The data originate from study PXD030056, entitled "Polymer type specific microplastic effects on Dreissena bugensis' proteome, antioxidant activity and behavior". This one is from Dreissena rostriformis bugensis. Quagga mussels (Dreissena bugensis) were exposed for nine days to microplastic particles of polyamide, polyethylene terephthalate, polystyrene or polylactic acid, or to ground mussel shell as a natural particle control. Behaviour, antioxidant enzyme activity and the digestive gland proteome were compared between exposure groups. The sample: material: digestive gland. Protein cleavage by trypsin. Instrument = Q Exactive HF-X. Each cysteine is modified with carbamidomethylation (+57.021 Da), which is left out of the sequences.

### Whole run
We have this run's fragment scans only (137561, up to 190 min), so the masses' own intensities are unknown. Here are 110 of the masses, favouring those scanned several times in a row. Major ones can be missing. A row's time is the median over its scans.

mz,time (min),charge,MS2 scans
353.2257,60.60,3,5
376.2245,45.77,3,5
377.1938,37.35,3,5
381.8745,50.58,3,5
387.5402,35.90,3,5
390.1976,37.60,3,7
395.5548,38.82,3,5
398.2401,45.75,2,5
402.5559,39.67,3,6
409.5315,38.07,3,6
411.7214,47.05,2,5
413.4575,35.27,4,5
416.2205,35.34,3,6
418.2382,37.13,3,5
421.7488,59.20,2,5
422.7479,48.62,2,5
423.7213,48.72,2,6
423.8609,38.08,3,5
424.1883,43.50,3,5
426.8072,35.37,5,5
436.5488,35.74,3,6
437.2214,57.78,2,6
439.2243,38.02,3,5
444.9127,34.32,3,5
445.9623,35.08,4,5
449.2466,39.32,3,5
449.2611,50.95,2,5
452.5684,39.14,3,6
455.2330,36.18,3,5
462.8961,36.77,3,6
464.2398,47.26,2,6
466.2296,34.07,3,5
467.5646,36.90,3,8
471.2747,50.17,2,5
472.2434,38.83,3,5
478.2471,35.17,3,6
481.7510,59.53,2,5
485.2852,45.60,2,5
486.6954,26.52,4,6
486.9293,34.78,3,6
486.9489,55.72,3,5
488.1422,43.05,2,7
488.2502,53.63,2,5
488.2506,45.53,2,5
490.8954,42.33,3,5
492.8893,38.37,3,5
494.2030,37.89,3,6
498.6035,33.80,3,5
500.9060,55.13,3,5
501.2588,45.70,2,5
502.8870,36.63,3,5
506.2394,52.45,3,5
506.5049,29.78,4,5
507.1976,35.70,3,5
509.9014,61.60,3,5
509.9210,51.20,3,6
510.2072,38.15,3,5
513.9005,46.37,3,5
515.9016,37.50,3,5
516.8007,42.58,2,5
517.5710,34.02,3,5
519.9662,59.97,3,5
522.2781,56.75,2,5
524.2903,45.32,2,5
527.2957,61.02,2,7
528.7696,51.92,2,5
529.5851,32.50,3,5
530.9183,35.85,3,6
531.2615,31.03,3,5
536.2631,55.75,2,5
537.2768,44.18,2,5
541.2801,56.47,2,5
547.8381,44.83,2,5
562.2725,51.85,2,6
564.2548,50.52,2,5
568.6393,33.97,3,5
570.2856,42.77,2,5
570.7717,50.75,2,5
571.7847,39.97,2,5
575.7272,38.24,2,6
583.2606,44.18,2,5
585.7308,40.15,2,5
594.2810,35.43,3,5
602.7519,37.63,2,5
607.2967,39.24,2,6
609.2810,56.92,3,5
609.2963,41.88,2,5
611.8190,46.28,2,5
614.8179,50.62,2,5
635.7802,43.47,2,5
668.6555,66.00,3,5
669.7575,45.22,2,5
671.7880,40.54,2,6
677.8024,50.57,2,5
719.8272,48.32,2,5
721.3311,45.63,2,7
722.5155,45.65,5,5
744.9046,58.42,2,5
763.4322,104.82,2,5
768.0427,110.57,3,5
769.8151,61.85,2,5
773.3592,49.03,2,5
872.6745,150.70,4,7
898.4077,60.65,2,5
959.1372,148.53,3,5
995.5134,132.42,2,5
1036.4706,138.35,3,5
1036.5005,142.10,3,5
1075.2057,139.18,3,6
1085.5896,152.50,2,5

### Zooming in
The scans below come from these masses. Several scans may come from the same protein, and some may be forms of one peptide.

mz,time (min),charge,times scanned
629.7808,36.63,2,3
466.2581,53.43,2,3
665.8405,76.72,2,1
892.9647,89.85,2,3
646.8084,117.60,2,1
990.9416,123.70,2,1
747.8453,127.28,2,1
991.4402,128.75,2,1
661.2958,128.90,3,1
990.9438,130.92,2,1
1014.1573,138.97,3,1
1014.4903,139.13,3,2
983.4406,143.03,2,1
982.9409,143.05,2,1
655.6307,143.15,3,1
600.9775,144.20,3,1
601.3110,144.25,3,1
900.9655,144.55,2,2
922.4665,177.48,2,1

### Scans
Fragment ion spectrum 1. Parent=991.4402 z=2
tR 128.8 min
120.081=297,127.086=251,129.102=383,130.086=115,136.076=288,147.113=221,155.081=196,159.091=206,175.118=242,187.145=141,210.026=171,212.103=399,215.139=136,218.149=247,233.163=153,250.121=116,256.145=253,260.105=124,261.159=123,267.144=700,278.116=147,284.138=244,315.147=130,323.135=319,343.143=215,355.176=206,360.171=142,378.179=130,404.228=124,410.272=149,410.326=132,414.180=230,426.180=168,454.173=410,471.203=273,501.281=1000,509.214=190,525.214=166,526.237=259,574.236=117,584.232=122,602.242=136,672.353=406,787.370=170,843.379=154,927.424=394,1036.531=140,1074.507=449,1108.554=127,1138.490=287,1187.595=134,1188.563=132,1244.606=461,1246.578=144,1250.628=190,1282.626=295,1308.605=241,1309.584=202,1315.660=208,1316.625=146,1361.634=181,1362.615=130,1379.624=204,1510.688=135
Best candidate: GPGMQMAGIFGM(+15.99)DGNPWAK via the M+1 peak (0.99)
Assignments: 147.113 y1, 218.149 y2, 404.228 y3, 501.281 y4, 672.353 y6, 787.370 y7, 1138.490 y10, 1308.605 y12, 1379.624 y13, 1510.688 y14, 155.081 b2, 212.103 b3, 343.143 b4, 471.203 b5, 602.242 b6, 843.379 b9, 129.102 y1-18, 130.086 y1-17, 1244.606 y12-64, 1361.634 y13-18, 1362.615 y13-17, 454.173 b5-17, 584.232 b6-18, 127.086 a2, 315.147 a4, 233.163 int IF-28, 256.145 int PW-28, 260.105 int MQ, 261.159 int IF, 284.138 int PW, 355.176 int PWA, 414.180 int PGMQ, 120.081 imm F, 159.091 imm W

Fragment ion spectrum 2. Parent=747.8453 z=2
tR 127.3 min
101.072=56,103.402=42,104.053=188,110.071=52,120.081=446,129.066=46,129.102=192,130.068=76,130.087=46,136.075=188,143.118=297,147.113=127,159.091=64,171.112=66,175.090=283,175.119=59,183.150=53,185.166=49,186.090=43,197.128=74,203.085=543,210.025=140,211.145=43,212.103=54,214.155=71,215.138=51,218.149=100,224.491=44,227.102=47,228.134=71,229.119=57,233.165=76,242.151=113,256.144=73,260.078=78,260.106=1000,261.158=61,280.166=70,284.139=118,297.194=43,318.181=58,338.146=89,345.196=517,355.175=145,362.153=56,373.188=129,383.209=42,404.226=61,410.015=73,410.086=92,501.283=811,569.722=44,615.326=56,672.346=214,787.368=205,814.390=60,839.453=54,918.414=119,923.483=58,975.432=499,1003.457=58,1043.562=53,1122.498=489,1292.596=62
Best candidate: MAGIFGMDGNPWAK (0.99)
Assignments: 147.113 y1, 218.149 y2, 404.226 y3, 501.283 y4, 615.326 y5, 672.346 y6, 787.368 y7, 918.414 y8, 975.432 y9, 1122.498 y10, 1292.596 y12, 203.085 b2, 260.106 b3, 373.188 b4, 129.102 y1-18, 130.087 y1-17, 355.175 b4-18, 175.090 a2, 345.196 a4, 101.072 int AG-28, 129.066 int AG, 143.118 int GI-28, 171.112 int GI, 212.103 int NP, 233.165 int IF-28, 242.151 int AGI, 256.144 int PW-28, 261.158 int IF, 284.139 int PW, 318.181 int GIF, 104.053 imm M, 120.081 imm F, 159.091 imm W

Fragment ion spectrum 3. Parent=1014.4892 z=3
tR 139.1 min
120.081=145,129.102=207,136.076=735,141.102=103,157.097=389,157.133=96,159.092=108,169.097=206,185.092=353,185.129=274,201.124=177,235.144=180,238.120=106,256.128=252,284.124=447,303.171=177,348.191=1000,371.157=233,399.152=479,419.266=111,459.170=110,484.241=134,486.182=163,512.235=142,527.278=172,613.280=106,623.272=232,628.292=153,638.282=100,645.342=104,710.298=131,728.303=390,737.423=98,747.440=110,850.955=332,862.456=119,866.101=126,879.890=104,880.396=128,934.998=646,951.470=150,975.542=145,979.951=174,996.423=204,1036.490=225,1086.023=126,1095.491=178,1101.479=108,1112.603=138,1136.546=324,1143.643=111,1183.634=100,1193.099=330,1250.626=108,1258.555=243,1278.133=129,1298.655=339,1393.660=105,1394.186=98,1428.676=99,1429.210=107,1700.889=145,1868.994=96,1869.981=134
Best candidate: SPADDGLLTVLSLGGEEKYVCNVCQSTK via the M+1 peak (0.99)
Assignments: 623.272 y5, 996.423 y8, 1095.491 y9, 1258.555 y10, 879.890 y15^2+, 979.951 y17^2+, 1036.490 y18^2+, 1086.023 y19^2+, 1136.546 y20^2+, 1193.099 y21^2+, 1278.133 y23^2+, 1428.676 y26^2+, 185.092 b2, 256.128 b3, 371.157 b4, 486.182 b5, 129.102 y1-18, 159.092 y3-18^2+, 238.120 b3-18, 638.282 b7-18, 951.470 b10-18, 157.097 a2, 284.124 int PAD, 399.152 int PADD, 136.076 imm Y, 880.396 y15^2+ M+1

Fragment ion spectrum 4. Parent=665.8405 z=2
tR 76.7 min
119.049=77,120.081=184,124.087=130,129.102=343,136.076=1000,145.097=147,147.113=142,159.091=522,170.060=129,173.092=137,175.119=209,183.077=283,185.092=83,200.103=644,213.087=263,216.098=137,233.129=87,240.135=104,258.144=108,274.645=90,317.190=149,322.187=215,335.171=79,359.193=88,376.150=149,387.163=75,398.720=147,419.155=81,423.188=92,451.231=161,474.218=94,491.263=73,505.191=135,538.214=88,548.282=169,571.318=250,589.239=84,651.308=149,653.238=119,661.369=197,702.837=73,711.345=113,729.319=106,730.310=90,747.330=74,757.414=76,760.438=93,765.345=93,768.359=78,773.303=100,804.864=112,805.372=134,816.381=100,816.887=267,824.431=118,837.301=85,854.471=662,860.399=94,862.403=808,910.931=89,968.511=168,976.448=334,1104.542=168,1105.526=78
Best candidate: SAGFNPSVPEVAR (0.90)
Assignments: 175.119 y1, 571.318 y5, 757.414 y7, 854.471 y8, 968.511 y9, 216.098 b3, 120.081 imm F

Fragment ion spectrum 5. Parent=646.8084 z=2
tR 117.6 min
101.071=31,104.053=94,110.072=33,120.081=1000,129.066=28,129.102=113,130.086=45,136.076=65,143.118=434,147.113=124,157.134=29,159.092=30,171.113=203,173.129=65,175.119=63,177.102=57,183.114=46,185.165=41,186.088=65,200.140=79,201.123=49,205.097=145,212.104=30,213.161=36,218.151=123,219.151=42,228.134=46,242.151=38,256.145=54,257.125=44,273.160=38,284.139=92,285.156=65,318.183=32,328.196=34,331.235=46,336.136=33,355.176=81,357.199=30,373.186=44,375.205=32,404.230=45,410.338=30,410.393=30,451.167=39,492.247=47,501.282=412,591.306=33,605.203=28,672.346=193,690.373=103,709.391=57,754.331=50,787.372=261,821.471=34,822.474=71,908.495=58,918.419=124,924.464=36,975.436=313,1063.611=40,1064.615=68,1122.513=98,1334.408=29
Relative to scan 2, the neutral mass is about 202.07 Da lighter. Shared peaks include scan 2's y2, y3, y4, y6, y7, y8, y9 and y10. Moved by the same mass: that scan's b4 to 171.113 (b2 here).
Best candidate: GIFGMDGNPWAK (0.99)
Assignments: 147.113 y1, 218.151 y2, 404.230 y3, 501.282 y4, 672.346 y6, 787.372 y7, 918.419 y8, 975.436 y9, 1122.513 y10, 171.113 b2, 318.183 b3, 375.205 b4, 129.102 y1-18, 130.086 y1-17, 200.140 y2-18, 201.123 y2-17, 143.118 a2, 177.102 int FG-28, 205.097 int FG, 212.104 int NP, 256.145 int PW-28, 284.139 int PW, 336.136 int FGM, 355.176 int PWA, 451.167 int FGMD, 104.053 imm M, 120.081 imm F, 159.092 imm W

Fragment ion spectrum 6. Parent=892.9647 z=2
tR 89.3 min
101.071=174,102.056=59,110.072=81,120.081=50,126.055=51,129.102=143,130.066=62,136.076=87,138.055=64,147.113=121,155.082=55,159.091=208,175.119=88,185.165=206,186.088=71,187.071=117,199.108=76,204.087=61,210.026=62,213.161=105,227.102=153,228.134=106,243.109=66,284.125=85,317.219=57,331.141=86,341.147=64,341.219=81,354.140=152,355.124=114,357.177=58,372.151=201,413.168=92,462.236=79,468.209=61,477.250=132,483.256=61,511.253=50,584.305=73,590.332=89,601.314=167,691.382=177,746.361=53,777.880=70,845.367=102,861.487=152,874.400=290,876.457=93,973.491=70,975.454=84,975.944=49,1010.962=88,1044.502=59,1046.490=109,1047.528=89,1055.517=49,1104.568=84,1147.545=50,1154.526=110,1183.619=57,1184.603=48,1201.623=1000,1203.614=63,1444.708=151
Best candidate: not identified

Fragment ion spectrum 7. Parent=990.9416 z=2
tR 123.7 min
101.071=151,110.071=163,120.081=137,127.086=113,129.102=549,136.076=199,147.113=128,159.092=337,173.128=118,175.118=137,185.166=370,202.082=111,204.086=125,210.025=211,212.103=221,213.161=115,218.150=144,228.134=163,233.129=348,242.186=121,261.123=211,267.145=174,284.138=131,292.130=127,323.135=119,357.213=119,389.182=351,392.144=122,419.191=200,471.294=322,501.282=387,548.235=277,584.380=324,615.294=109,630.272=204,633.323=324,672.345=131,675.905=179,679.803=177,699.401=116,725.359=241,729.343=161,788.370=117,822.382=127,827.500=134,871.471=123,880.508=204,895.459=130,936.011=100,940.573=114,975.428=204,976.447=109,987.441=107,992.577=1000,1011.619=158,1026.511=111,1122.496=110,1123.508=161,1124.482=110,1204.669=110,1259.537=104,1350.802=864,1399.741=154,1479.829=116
Compared with scan 2, the neutral mass is about 486.19 Da heavier. The peaks in common include scan 2's y1, y2, y4, y6, y9 and y10.
Best candidate: GPGMQM(+15.99)AGIFGMDGNPWAK (0.80) / GPGM(+15.99)QMAGIFGMDGNPWAK (0.10)
The fragments leave the site open.
Assignments for the first candidate: 147.113 y1, 218.150 y2, 501.282 y4, 672.345 y6, 975.428 y9, 1122.496 y10, 212.103 b3, 129.102 y1-18, 127.086 a2, 101.071 imm Q, 120.081 imm F, 159.092 imm W

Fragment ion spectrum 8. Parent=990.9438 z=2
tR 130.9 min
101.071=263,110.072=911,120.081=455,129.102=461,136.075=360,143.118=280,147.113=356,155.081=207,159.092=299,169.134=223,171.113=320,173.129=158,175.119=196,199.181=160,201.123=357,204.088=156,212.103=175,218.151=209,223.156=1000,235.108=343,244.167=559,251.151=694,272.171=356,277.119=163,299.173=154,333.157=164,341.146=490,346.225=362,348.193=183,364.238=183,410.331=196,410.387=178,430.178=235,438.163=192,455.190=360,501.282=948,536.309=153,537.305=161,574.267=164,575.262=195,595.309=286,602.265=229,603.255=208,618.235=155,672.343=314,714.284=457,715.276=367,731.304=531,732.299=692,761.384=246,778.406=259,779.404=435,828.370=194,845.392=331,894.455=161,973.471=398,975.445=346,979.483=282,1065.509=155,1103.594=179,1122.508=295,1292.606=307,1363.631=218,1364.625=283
Against scan 2, this peptide measures about 486.20 Da heavier. The peaks in common include that scan's y1, y2, y4, y6, y9, y10 and y12.
Best candidate: GPGMQM(+15.99)AGIFGMDGNPWAK (0.90) / GPGM(+15.99)QMAGIFGMDGNPWAK (0.05)
The fragments leave the site open.
Assignments for the first candidate: 147.113 y1, 218.151 y2, 501.282 y4, 672.343 y6, 975.445 y9, 1122.508 y10, 1292.606 y12, 1363.631 y13, 155.081 b2, 212.103 b3, 618.235 b6, 129.102 y1-18, 201.123 y2-17, 101.071 imm Q, 120.081 imm F, 159.092 imm W, 1364.625 y13 M+1

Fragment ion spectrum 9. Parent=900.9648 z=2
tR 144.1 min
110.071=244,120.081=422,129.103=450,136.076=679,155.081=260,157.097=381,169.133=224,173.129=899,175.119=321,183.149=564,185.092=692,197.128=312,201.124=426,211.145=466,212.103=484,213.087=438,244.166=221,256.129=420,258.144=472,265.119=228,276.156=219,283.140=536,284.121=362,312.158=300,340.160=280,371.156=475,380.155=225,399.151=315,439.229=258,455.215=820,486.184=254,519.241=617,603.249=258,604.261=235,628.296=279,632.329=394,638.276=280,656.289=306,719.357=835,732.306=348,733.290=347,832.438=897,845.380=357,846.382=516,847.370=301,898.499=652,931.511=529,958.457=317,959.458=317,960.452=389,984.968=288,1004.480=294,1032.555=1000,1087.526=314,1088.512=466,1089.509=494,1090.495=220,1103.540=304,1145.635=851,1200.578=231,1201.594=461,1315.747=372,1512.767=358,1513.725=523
Best candidate: SPADDGLLTVLSLGGEEK (0.99)
Assignments: 276.156 y2, 519.241 y5, 632.329 y6, 719.357 y7, 832.438 y8, 931.511 y9, 1032.555 y10, 1145.635 y11, 1315.747 y13, 185.092 b2, 256.129 b3, 371.156 b4, 486.184 b5, 656.289 b7, 129.103 y1-18, 258.144 y2-18, 638.276 b7-18, 157.097 a2, 628.296 a7, 399.151 int PADD

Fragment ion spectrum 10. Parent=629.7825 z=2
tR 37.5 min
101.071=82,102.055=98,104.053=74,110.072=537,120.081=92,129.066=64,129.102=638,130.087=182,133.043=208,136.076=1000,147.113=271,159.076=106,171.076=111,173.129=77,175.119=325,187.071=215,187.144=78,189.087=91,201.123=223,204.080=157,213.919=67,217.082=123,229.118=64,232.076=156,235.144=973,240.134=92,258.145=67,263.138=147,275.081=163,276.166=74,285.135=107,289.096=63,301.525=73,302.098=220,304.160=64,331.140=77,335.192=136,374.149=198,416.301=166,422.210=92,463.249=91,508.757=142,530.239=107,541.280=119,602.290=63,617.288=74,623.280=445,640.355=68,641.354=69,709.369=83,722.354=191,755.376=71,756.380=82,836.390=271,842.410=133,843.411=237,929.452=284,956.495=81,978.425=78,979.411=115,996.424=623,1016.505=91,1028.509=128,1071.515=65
Best candidate: YVCNVCQSTK (0.99)
Assignments: 147.113 y1, 335.192 y3, 463.249 y4, 623.280 y5, 722.354 y6, 836.390 y7, 996.424 y8, 263.138 b2, 129.102 y1-18, 130.087 y1-17, 235.144 a2, 374.149 int VCN, 101.071 imm Q, 133.043 imm C(cam), 136.076 imm Y
Likely also present: DADLSDVHQTR [z=2] - 175.119 y1, 187.071 b2, 276.166 y2, 302.098 b3, 541.280 y4, 640.355 y5, 755.376 y6, 842.410 y7

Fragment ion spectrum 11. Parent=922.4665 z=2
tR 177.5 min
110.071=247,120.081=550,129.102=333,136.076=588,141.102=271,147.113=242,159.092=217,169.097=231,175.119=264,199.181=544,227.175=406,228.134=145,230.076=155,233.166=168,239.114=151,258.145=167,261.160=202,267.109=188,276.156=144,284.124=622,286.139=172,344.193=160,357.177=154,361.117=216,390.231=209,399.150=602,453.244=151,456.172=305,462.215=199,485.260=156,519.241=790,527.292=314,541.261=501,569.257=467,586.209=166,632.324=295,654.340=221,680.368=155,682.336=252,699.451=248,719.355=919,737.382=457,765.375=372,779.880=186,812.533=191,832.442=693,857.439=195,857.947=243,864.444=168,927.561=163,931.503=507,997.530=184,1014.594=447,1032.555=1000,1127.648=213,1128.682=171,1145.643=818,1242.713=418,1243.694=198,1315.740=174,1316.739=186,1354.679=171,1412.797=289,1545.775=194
Relative to scan 9, the neutral mass is about 43.00 Da heavier. Recurring here: scan 9's y5, y6, y7, y8, y9, y10, y11 and y13.
Best candidate: (+43.01)-SPADDGLLTVLSLGGEEK (0.85)
Assignments: 147.113 y1, 276.156 y2, 462.215 y4, 519.241 y5, 632.324 y6, 719.355 y7, 832.442 y8, 931.503 y9, 1032.555 y10, 1145.643 y11, 1315.740 y13, 1545.775 y15, 857.439 y17^2+, 586.209 b6, 129.102 y1-18, 258.145 y2-18, 1127.648 y11-18, 228.134 int LGG, 284.124 int PAD, 286.139 int DGL, 357.177 int LGGE, 399.150 int PADD, 456.172 int PADDG, 569.257 int PADDGL, 857.947 y17^2+ M+1, 1316.739 y13 M+1

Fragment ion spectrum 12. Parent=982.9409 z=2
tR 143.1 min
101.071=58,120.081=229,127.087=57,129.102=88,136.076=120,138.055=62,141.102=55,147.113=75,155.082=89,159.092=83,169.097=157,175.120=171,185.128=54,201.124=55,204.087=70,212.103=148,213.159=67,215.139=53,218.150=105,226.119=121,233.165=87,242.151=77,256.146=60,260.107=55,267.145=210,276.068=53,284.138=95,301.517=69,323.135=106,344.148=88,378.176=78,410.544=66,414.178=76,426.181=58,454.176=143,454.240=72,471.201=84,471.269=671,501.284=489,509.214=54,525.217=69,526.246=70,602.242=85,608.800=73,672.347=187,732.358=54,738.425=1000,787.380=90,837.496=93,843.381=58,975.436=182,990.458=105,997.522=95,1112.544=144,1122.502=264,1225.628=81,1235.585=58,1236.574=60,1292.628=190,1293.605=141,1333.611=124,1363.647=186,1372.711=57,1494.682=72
Relative to scan 8, this peptide measures about 16.01 Da lighter. Recurring here: scan 8's y1, y2, y4, y6, y9, y10, y12 and y13. Shifted by that mass: that scan's b6 to 602.242.
Best candidate: GPGMQMAGIFGMDGNPWAK (0.99)
Assignments: 147.113 y1, 218.150 y2, 501.284 y4, 672.347 y6, 787.380 y7, 975.436 y9, 1122.502 y10, 1235.585 y11, 1292.628 y12, 1363.647 y13, 1494.682 y14, 155.082 b2, 212.103 b3, 471.201 b5, 602.242 b6, 843.381 b9, 990.458 b10, 129.102 y1-18, 201.124 y2-17, 454.176 b5-17, 127.087 a2, 242.151 int AGI, 260.107 int MAG, 414.178 int PGMQ, 101.071 imm Q, 120.081 imm F, 159.092 imm W

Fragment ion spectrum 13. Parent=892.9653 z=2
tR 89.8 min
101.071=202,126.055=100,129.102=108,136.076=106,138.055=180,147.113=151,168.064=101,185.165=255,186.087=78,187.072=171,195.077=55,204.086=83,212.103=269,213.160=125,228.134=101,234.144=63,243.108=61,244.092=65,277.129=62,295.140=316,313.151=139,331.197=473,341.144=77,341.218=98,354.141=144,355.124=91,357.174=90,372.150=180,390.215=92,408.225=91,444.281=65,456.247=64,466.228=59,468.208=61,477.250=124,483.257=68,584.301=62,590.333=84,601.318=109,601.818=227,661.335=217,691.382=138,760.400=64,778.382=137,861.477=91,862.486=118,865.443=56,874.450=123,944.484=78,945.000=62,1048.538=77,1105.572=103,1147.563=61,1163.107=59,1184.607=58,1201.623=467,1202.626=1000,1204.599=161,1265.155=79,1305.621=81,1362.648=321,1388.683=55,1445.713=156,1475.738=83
Best candidate: no reliable match

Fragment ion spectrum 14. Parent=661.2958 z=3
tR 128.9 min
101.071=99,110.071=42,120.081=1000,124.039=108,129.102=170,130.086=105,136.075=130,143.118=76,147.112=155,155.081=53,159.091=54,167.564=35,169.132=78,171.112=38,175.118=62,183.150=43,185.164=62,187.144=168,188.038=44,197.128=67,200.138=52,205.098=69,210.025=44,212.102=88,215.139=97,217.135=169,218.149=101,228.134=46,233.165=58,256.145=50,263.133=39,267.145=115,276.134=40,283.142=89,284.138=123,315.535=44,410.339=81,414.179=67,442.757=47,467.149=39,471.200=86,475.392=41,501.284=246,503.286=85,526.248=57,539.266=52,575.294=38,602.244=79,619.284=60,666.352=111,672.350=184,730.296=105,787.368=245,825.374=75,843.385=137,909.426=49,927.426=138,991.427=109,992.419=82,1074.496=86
Best candidate: GPGMQMAGIFGM(+15.99)DGNPWAK via the M+1 peak (0.99)
Assignments: 147.112 y1, 218.149 y2, 501.284 y4, 672.350 y6, 787.368 y7, 991.427 y9, 155.081 b2, 212.102 b3, 471.200 b5, 602.244 b6, 730.296 b8, 843.385 b9, 129.102 y1-18, 130.086 y1-17, 200.138 y2-18, 927.426 y9-64, 1074.496 y10-64, 825.374 b9-18, 143.118 int GI-28, 171.112 int GI, 205.098 int FG, 256.145 int PW-28, 284.138 int PW, 414.179 int PGMQ, 101.071 imm Q, 120.081 imm F, 159.091 imm W

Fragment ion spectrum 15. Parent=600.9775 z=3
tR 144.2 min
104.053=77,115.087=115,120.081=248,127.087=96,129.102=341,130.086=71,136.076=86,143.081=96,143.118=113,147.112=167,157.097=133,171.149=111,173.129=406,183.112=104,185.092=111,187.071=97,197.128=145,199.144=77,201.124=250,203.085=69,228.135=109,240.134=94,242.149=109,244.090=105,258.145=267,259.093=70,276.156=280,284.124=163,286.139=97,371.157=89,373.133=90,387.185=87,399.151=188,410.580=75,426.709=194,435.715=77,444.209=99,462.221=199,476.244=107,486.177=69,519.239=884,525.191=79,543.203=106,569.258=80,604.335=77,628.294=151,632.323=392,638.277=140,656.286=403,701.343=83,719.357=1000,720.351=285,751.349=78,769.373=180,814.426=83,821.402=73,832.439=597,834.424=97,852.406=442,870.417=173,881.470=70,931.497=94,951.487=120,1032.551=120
Same neutral mass as scan 9, at another charge and at about the same time. Shared peaks include scan 9's b7, y2, y5, y6, y7, y8, y9 and y10.
Best candidate: SPADDGLLTVLSLGGEEK (0.99)
Assignments: 147.112 y1, 276.156 y2, 462.221 y4, 519.239 y5, 632.323 y6, 719.357 y7, 832.439 y8, 931.497 y9, 1032.551 y10, 185.092 b2, 371.157 b4, 486.177 b5, 543.203 b6, 656.286 b7, 769.373 b8, 870.417 b9, 129.102 y1-18, 130.086 y1-17, 258.145 y2-18, 387.185 y3-18, 444.209 y4-18, 701.343 y7-18, 814.426 y8-18, 525.191 b6-18, 638.277 b7-18, 751.349 b8-18, 852.406 b9-18, 951.487 b10-18, 157.097 a2, 228.135 a3, 628.294 a7, 173.129 int TV-28, 183.112 int TV-18, 187.071 int AD, 201.124 int TV, 244.090 int GGE, 259.093 int EE, 284.124 int PAD, 286.139 int DGL, 373.133 int GGEE, 399.151 int PADD, 569.258 int PADDGL

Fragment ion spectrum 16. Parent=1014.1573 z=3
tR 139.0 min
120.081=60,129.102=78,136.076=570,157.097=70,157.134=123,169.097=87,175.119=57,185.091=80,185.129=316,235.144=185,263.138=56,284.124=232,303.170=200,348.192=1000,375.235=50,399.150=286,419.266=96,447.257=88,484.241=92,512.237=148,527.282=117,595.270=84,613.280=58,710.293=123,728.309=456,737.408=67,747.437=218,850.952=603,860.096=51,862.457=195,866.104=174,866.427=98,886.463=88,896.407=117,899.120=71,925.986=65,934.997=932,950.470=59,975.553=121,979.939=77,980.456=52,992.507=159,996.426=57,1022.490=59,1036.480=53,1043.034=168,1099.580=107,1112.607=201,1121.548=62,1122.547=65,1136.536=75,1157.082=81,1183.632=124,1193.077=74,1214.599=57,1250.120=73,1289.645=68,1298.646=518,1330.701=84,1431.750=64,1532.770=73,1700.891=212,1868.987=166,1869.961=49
Best candidate: SPADDGLLTVLSLGGEEKYVCNVCQSTK (0.60)
Assignments: 979.939 y17^2+, 1036.480 y18^2+, 1136.536 y20^2+, 1193.077 y21^2+, 185.091 b2, 129.102 y1-18, 157.097 a2, 136.076 imm Y

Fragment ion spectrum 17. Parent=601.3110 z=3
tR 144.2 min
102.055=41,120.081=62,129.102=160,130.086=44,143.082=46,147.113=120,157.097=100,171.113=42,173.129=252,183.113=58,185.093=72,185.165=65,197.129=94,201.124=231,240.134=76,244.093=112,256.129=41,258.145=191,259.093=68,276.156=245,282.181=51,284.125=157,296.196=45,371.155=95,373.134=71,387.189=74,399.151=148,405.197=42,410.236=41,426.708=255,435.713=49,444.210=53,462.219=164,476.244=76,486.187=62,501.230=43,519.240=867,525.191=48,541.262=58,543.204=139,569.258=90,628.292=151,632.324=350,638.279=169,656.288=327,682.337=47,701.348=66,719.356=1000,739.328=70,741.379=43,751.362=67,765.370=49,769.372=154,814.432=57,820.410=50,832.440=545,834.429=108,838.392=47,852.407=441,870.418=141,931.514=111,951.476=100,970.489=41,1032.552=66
Best candidate: SPADDGLLTVLSLGGEEK via the M+1 peak (0.99)
Assignments: 147.113 y1, 276.156 y2, 405.197 y3, 462.219 y4, 519.240 y5, 632.324 y6, 719.356 y7, 832.440 y8, 931.514 y9, 1032.552 y10, 185.093 b2, 256.129 b3, 371.155 b4, 486.187 b5, 543.204 b6, 656.288 b7, 769.372 b8, 870.418 b9, 129.102 y1-18, 130.086 y1-17, 258.145 y2-18, 387.189 y3-18, 444.210 y4-18, 501.230 y5-18, 701.348 y7-18, 814.432 y8-18, 525.191 b6-18, 638.279 b7-18, 751.362 b8-18, 852.407 b9-18, 951.476 b10-18, 157.097 a2, 628.292 a7, 741.379 a8, 171.113 int GL, 173.129 int TV-28, 183.113 int TV-18, 201.124 int TV, 244.093 int GGE, 259.093 int EE, 284.125 int PAD, 373.134 int GGEE, 399.151 int PADD, 569.258 int PADDGL, 102.055 imm E

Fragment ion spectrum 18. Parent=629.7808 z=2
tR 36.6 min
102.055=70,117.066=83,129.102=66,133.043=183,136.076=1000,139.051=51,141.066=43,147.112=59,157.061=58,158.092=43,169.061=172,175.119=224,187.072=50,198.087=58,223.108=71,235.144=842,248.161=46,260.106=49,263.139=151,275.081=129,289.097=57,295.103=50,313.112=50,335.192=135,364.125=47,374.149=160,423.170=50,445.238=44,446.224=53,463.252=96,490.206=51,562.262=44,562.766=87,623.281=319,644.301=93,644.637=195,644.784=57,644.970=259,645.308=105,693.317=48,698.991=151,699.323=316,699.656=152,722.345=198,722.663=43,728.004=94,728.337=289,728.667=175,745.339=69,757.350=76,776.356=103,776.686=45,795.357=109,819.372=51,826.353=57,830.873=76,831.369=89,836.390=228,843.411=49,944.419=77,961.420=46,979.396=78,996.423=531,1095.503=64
The same precursor as scan 10. The peaks in common include that scan's b2, y1, y3, y4, y5, y6, y7 and y8.
Best candidate: YVCNVCQSTK (0.99)
Assignments: 147.112 y1, 248.161 y2, 335.192 y3, 463.252 y4, 623.281 y5, 722.345 y6, 836.390 y7, 996.423 y8, 263.139 b2, 423.170 b3, 129.102 y1-18, 445.238 y4-18, 446.224 y4-17, 819.372 y7-17, 979.396 y8-17, 490.206 y8-17^2+, 235.144 a2, 260.106 int VC, 275.081 int CN, 289.097 int CQ, 374.149 int VCN, 133.043 imm C(cam), 136.076 imm Y

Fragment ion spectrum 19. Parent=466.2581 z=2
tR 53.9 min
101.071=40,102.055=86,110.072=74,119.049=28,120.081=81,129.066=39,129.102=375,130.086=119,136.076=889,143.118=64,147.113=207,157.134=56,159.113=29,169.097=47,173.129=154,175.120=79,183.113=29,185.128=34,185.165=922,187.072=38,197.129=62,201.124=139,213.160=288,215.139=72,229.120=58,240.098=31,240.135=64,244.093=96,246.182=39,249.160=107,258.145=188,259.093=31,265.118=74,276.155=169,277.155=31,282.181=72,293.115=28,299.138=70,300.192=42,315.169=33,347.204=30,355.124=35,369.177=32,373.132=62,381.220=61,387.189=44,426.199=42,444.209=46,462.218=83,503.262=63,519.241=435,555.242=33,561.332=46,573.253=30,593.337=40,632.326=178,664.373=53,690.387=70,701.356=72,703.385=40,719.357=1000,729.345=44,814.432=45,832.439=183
Against scan 15, the neutral mass is about 869.41 Da lighter. The peaks in common include scan 15's y1, y2, y4, y5, y6, y7 and y8.
Best candidate: VLSLGGEEK (0.99)
Assignments: 147.113 y1, 276.155 y2, 462.218 y4, 519.241 y5, 632.326 y6, 719.357 y7, 832.439 y8, 213.160 b2, 300.192 b3, 129.102 y1-18, 130.086 y1-17, 258.145 y2-18, 387.189 y3-18, 444.209 y4-18, 814.432 y8-18, 282.181 b3-18, 185.165 a2, 173.129 int LS-28, 183.113 int LS-18, 187.072 int GE, 201.124 int LS, 244.093 int GGE, 259.093 int EE, 315.169 int SLGG, 102.055 imm E

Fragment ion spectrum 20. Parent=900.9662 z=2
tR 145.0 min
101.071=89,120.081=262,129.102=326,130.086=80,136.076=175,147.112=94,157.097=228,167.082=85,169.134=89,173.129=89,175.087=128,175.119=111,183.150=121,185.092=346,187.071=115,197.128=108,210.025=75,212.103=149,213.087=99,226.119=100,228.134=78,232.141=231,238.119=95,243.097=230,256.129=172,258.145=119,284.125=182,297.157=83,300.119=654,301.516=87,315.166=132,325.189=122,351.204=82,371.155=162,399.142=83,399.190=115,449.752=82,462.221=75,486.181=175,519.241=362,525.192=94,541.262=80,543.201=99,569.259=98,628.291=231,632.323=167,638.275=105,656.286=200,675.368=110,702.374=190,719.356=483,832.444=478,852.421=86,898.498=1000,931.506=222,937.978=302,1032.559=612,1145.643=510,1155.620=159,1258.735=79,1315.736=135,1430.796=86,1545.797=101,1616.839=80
Same precursor as scan 9. The peaks in common include scan 9's y5, y6, y7, y8, y9, y10, y11 and y13.
Best candidate: SPADDGLLTVLSLGGEEK (0.99)
Assignments: 147.112 y1, 462.221 y4, 519.241 y5, 632.323 y6, 719.356 y7, 832.444 y8, 931.506 y9, 1032.559 y10, 1145.643 y11, 1258.735 y12, 1315.736 y13, 1545.797 y15, 1616.839 y16, 185.092 b2, 256.129 b3, 371.155 b4, 486.181 b5, 543.201 b6, 656.286 b7, 129.102 y1-18, 130.086 y1-17, 258.145 y2-18, 167.082 b2-18, 238.119 b3-18, 525.192 b6-18, 638.275 b7-18, 852.421 b9-18, 157.097 a2, 228.134 a3, 628.291 a7, 187.071 int AD, 284.125 int PAD, 315.166 int SLGG, 569.259 int PADDGL

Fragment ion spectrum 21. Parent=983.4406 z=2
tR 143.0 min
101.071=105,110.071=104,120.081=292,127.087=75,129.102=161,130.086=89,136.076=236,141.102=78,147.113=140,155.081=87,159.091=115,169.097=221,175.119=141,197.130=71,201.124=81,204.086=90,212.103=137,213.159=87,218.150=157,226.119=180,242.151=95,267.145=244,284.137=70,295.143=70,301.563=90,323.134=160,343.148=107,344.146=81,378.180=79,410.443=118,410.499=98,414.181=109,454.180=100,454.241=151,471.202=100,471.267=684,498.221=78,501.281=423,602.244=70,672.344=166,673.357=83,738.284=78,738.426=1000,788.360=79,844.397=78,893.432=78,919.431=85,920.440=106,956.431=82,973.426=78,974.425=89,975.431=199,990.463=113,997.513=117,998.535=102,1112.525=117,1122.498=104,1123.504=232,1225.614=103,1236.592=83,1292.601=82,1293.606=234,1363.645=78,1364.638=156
Best candidate: GPGMQMAGIFGMDGNPWAK via the M+1 peak (0.98)
Assignments: 147.113 y1, 218.150 y2, 501.281 y4, 672.344 y6, 975.431 y9, 1122.498 y10, 1292.601 y12, 1363.645 y13, 155.081 b2, 212.103 b3, 343.148 b4, 471.202 b5, 602.244 b6, 990.463 b10, 129.102 y1-18, 130.086 y1-17, 201.124 y2-17, 454.180 b5-17, 973.426 b10-17, 127.087 a2, 974.425 precursor-17^2+, 242.151 int AGI, 414.181 int PGMQ, 101.071 imm Q, 120.081 imm F, 159.091 imm W, 1123.504 y10 M+1, 1293.606 y12 M+1, 1364.638 y13 M+1

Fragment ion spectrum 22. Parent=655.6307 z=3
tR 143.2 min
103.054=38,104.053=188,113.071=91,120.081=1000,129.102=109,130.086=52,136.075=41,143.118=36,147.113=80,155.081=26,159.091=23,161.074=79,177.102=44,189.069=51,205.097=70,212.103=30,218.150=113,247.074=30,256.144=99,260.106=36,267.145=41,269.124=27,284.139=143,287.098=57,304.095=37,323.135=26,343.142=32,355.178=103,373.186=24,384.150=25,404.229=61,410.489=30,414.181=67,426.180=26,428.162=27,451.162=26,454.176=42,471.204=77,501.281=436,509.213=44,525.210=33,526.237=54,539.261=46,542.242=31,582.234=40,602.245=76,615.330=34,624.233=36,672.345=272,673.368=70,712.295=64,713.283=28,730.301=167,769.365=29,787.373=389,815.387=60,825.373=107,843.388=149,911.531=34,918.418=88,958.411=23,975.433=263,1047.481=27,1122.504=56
The same neutral mass as scan 12, at another charge and at about the same time. The peaks in common include scan 12's b9, y1, y2, y4, y6, y7, y9 and y10.
Best candidate: GPGMQMAGIFGMDGNPWAK (0.99)
Assignments: 147.113 y1, 218.150 y2, 404.229 y3, 501.281 y4, 615.330 y5, 672.345 y6, 787.373 y7, 918.418 y8, 975.433 y9, 1122.504 y10, 155.081 b2, 212.103 b3, 343.142 b4, 471.204 b5, 602.245 b6, 730.301 b8, 843.388 b9, 1047.481 b11, 129.102 y1-18, 130.086 y1-17, 769.365 y7-18, 958.411 y9-17, 454.176 b5-17, 712.295 b8-18, 713.283 b8-17, 825.373 b9-18, 815.387 a9, 161.074 int GM-28, 177.102 int FG-28, 189.069 int GM, 205.097 int FG, 247.074 int MD, 256.144 int PW-28, 260.106 int MQ, 269.124 int GNP, 284.139 int PW, 287.098 int DGN, 304.095 int GMD, 355.178 int PWA, 384.150 int DGNP, 414.181 int PGMQ, 451.162 int FGMD, 104.053 imm M, 120.081 imm F, 159.091 imm W

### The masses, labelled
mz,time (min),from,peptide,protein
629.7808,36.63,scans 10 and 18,YVCNVCQSTK,Profilin (A0A9D4GZW4)
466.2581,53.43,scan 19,VLSLGGEEK,Profilin (A0A9D4GZW4)
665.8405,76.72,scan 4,SAGFNPSVPEVAR,Profilin (A0A9D4GZW4)
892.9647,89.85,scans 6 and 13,unassigned,-
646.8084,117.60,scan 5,GIFGMDGNPWAK,Profilin (A0A9D4GZW4)
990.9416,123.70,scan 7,GPGMQM(+15.99)AGIFGMDGNPWAK (site uncertain),Profilin (A0A9D4GZW4)
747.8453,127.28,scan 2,MAGIFGMDGNPWAK,Profilin (A0A9D4GZW4)
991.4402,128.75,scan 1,GPGMQMAGIFGM(+15.99)DGNPWAK via the M+1 peak,Profilin (A0A9D4GZW4)
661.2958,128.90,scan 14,GPGMQMAGIFGM(+15.99)DGNPWAK via the M+1 peak,Profilin (A0A9D4GZW4)
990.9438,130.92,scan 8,GPGMQM(+15.99)AGIFGMDGNPWAK (site uncertain),Profilin (A0A9D4GZW4)
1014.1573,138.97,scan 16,SPADDGLLTVLSLGGEEKYVCNVCQSTK (uncertain),"Profilin (A0A9D4GZW4), if the peptide is right"
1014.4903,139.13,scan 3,SPADDGLLTVLSLGGEEKYVCNVCQSTK via the M+1 peak,Profilin (A0A9D4GZW4)
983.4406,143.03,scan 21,GPGMQMAGIFGMDGNPWAK via the M+1 peak,Profilin (A0A9D4GZW4)
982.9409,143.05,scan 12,GPGMQMAGIFGMDGNPWAK,Profilin (A0A9D4GZW4)
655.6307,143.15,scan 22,GPGMQMAGIFGMDGNPWAK,Profilin (A0A9D4GZW4)
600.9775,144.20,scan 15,SPADDGLLTVLSLGGEEK,Profilin (A0A9D4GZW4)
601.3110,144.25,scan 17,SPADDGLLTVLSLGGEEK via the M+1 peak,Profilin (A0A9D4GZW4)
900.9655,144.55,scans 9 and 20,SPADDGLLTVLSLGGEEK,Profilin (A0A9D4GZW4)
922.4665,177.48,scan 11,(+43.01)-SPADDGLLTVLSLGGEEK,Profilin (A0A9D4GZW4)

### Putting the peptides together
- Scans 1, 2, 3, 4, 5, 7, 8, 9, 10, 11, 12, 14, 15, 17, 18, 19, 20, 21 and 22: 8 peptides of Profilin (DPMN_127932, A0A9D4GZW4, Dreissena polymorpha). These scans cover residues 13-44 and 70-97 of its 128 residues. Scan 16 may belong here too.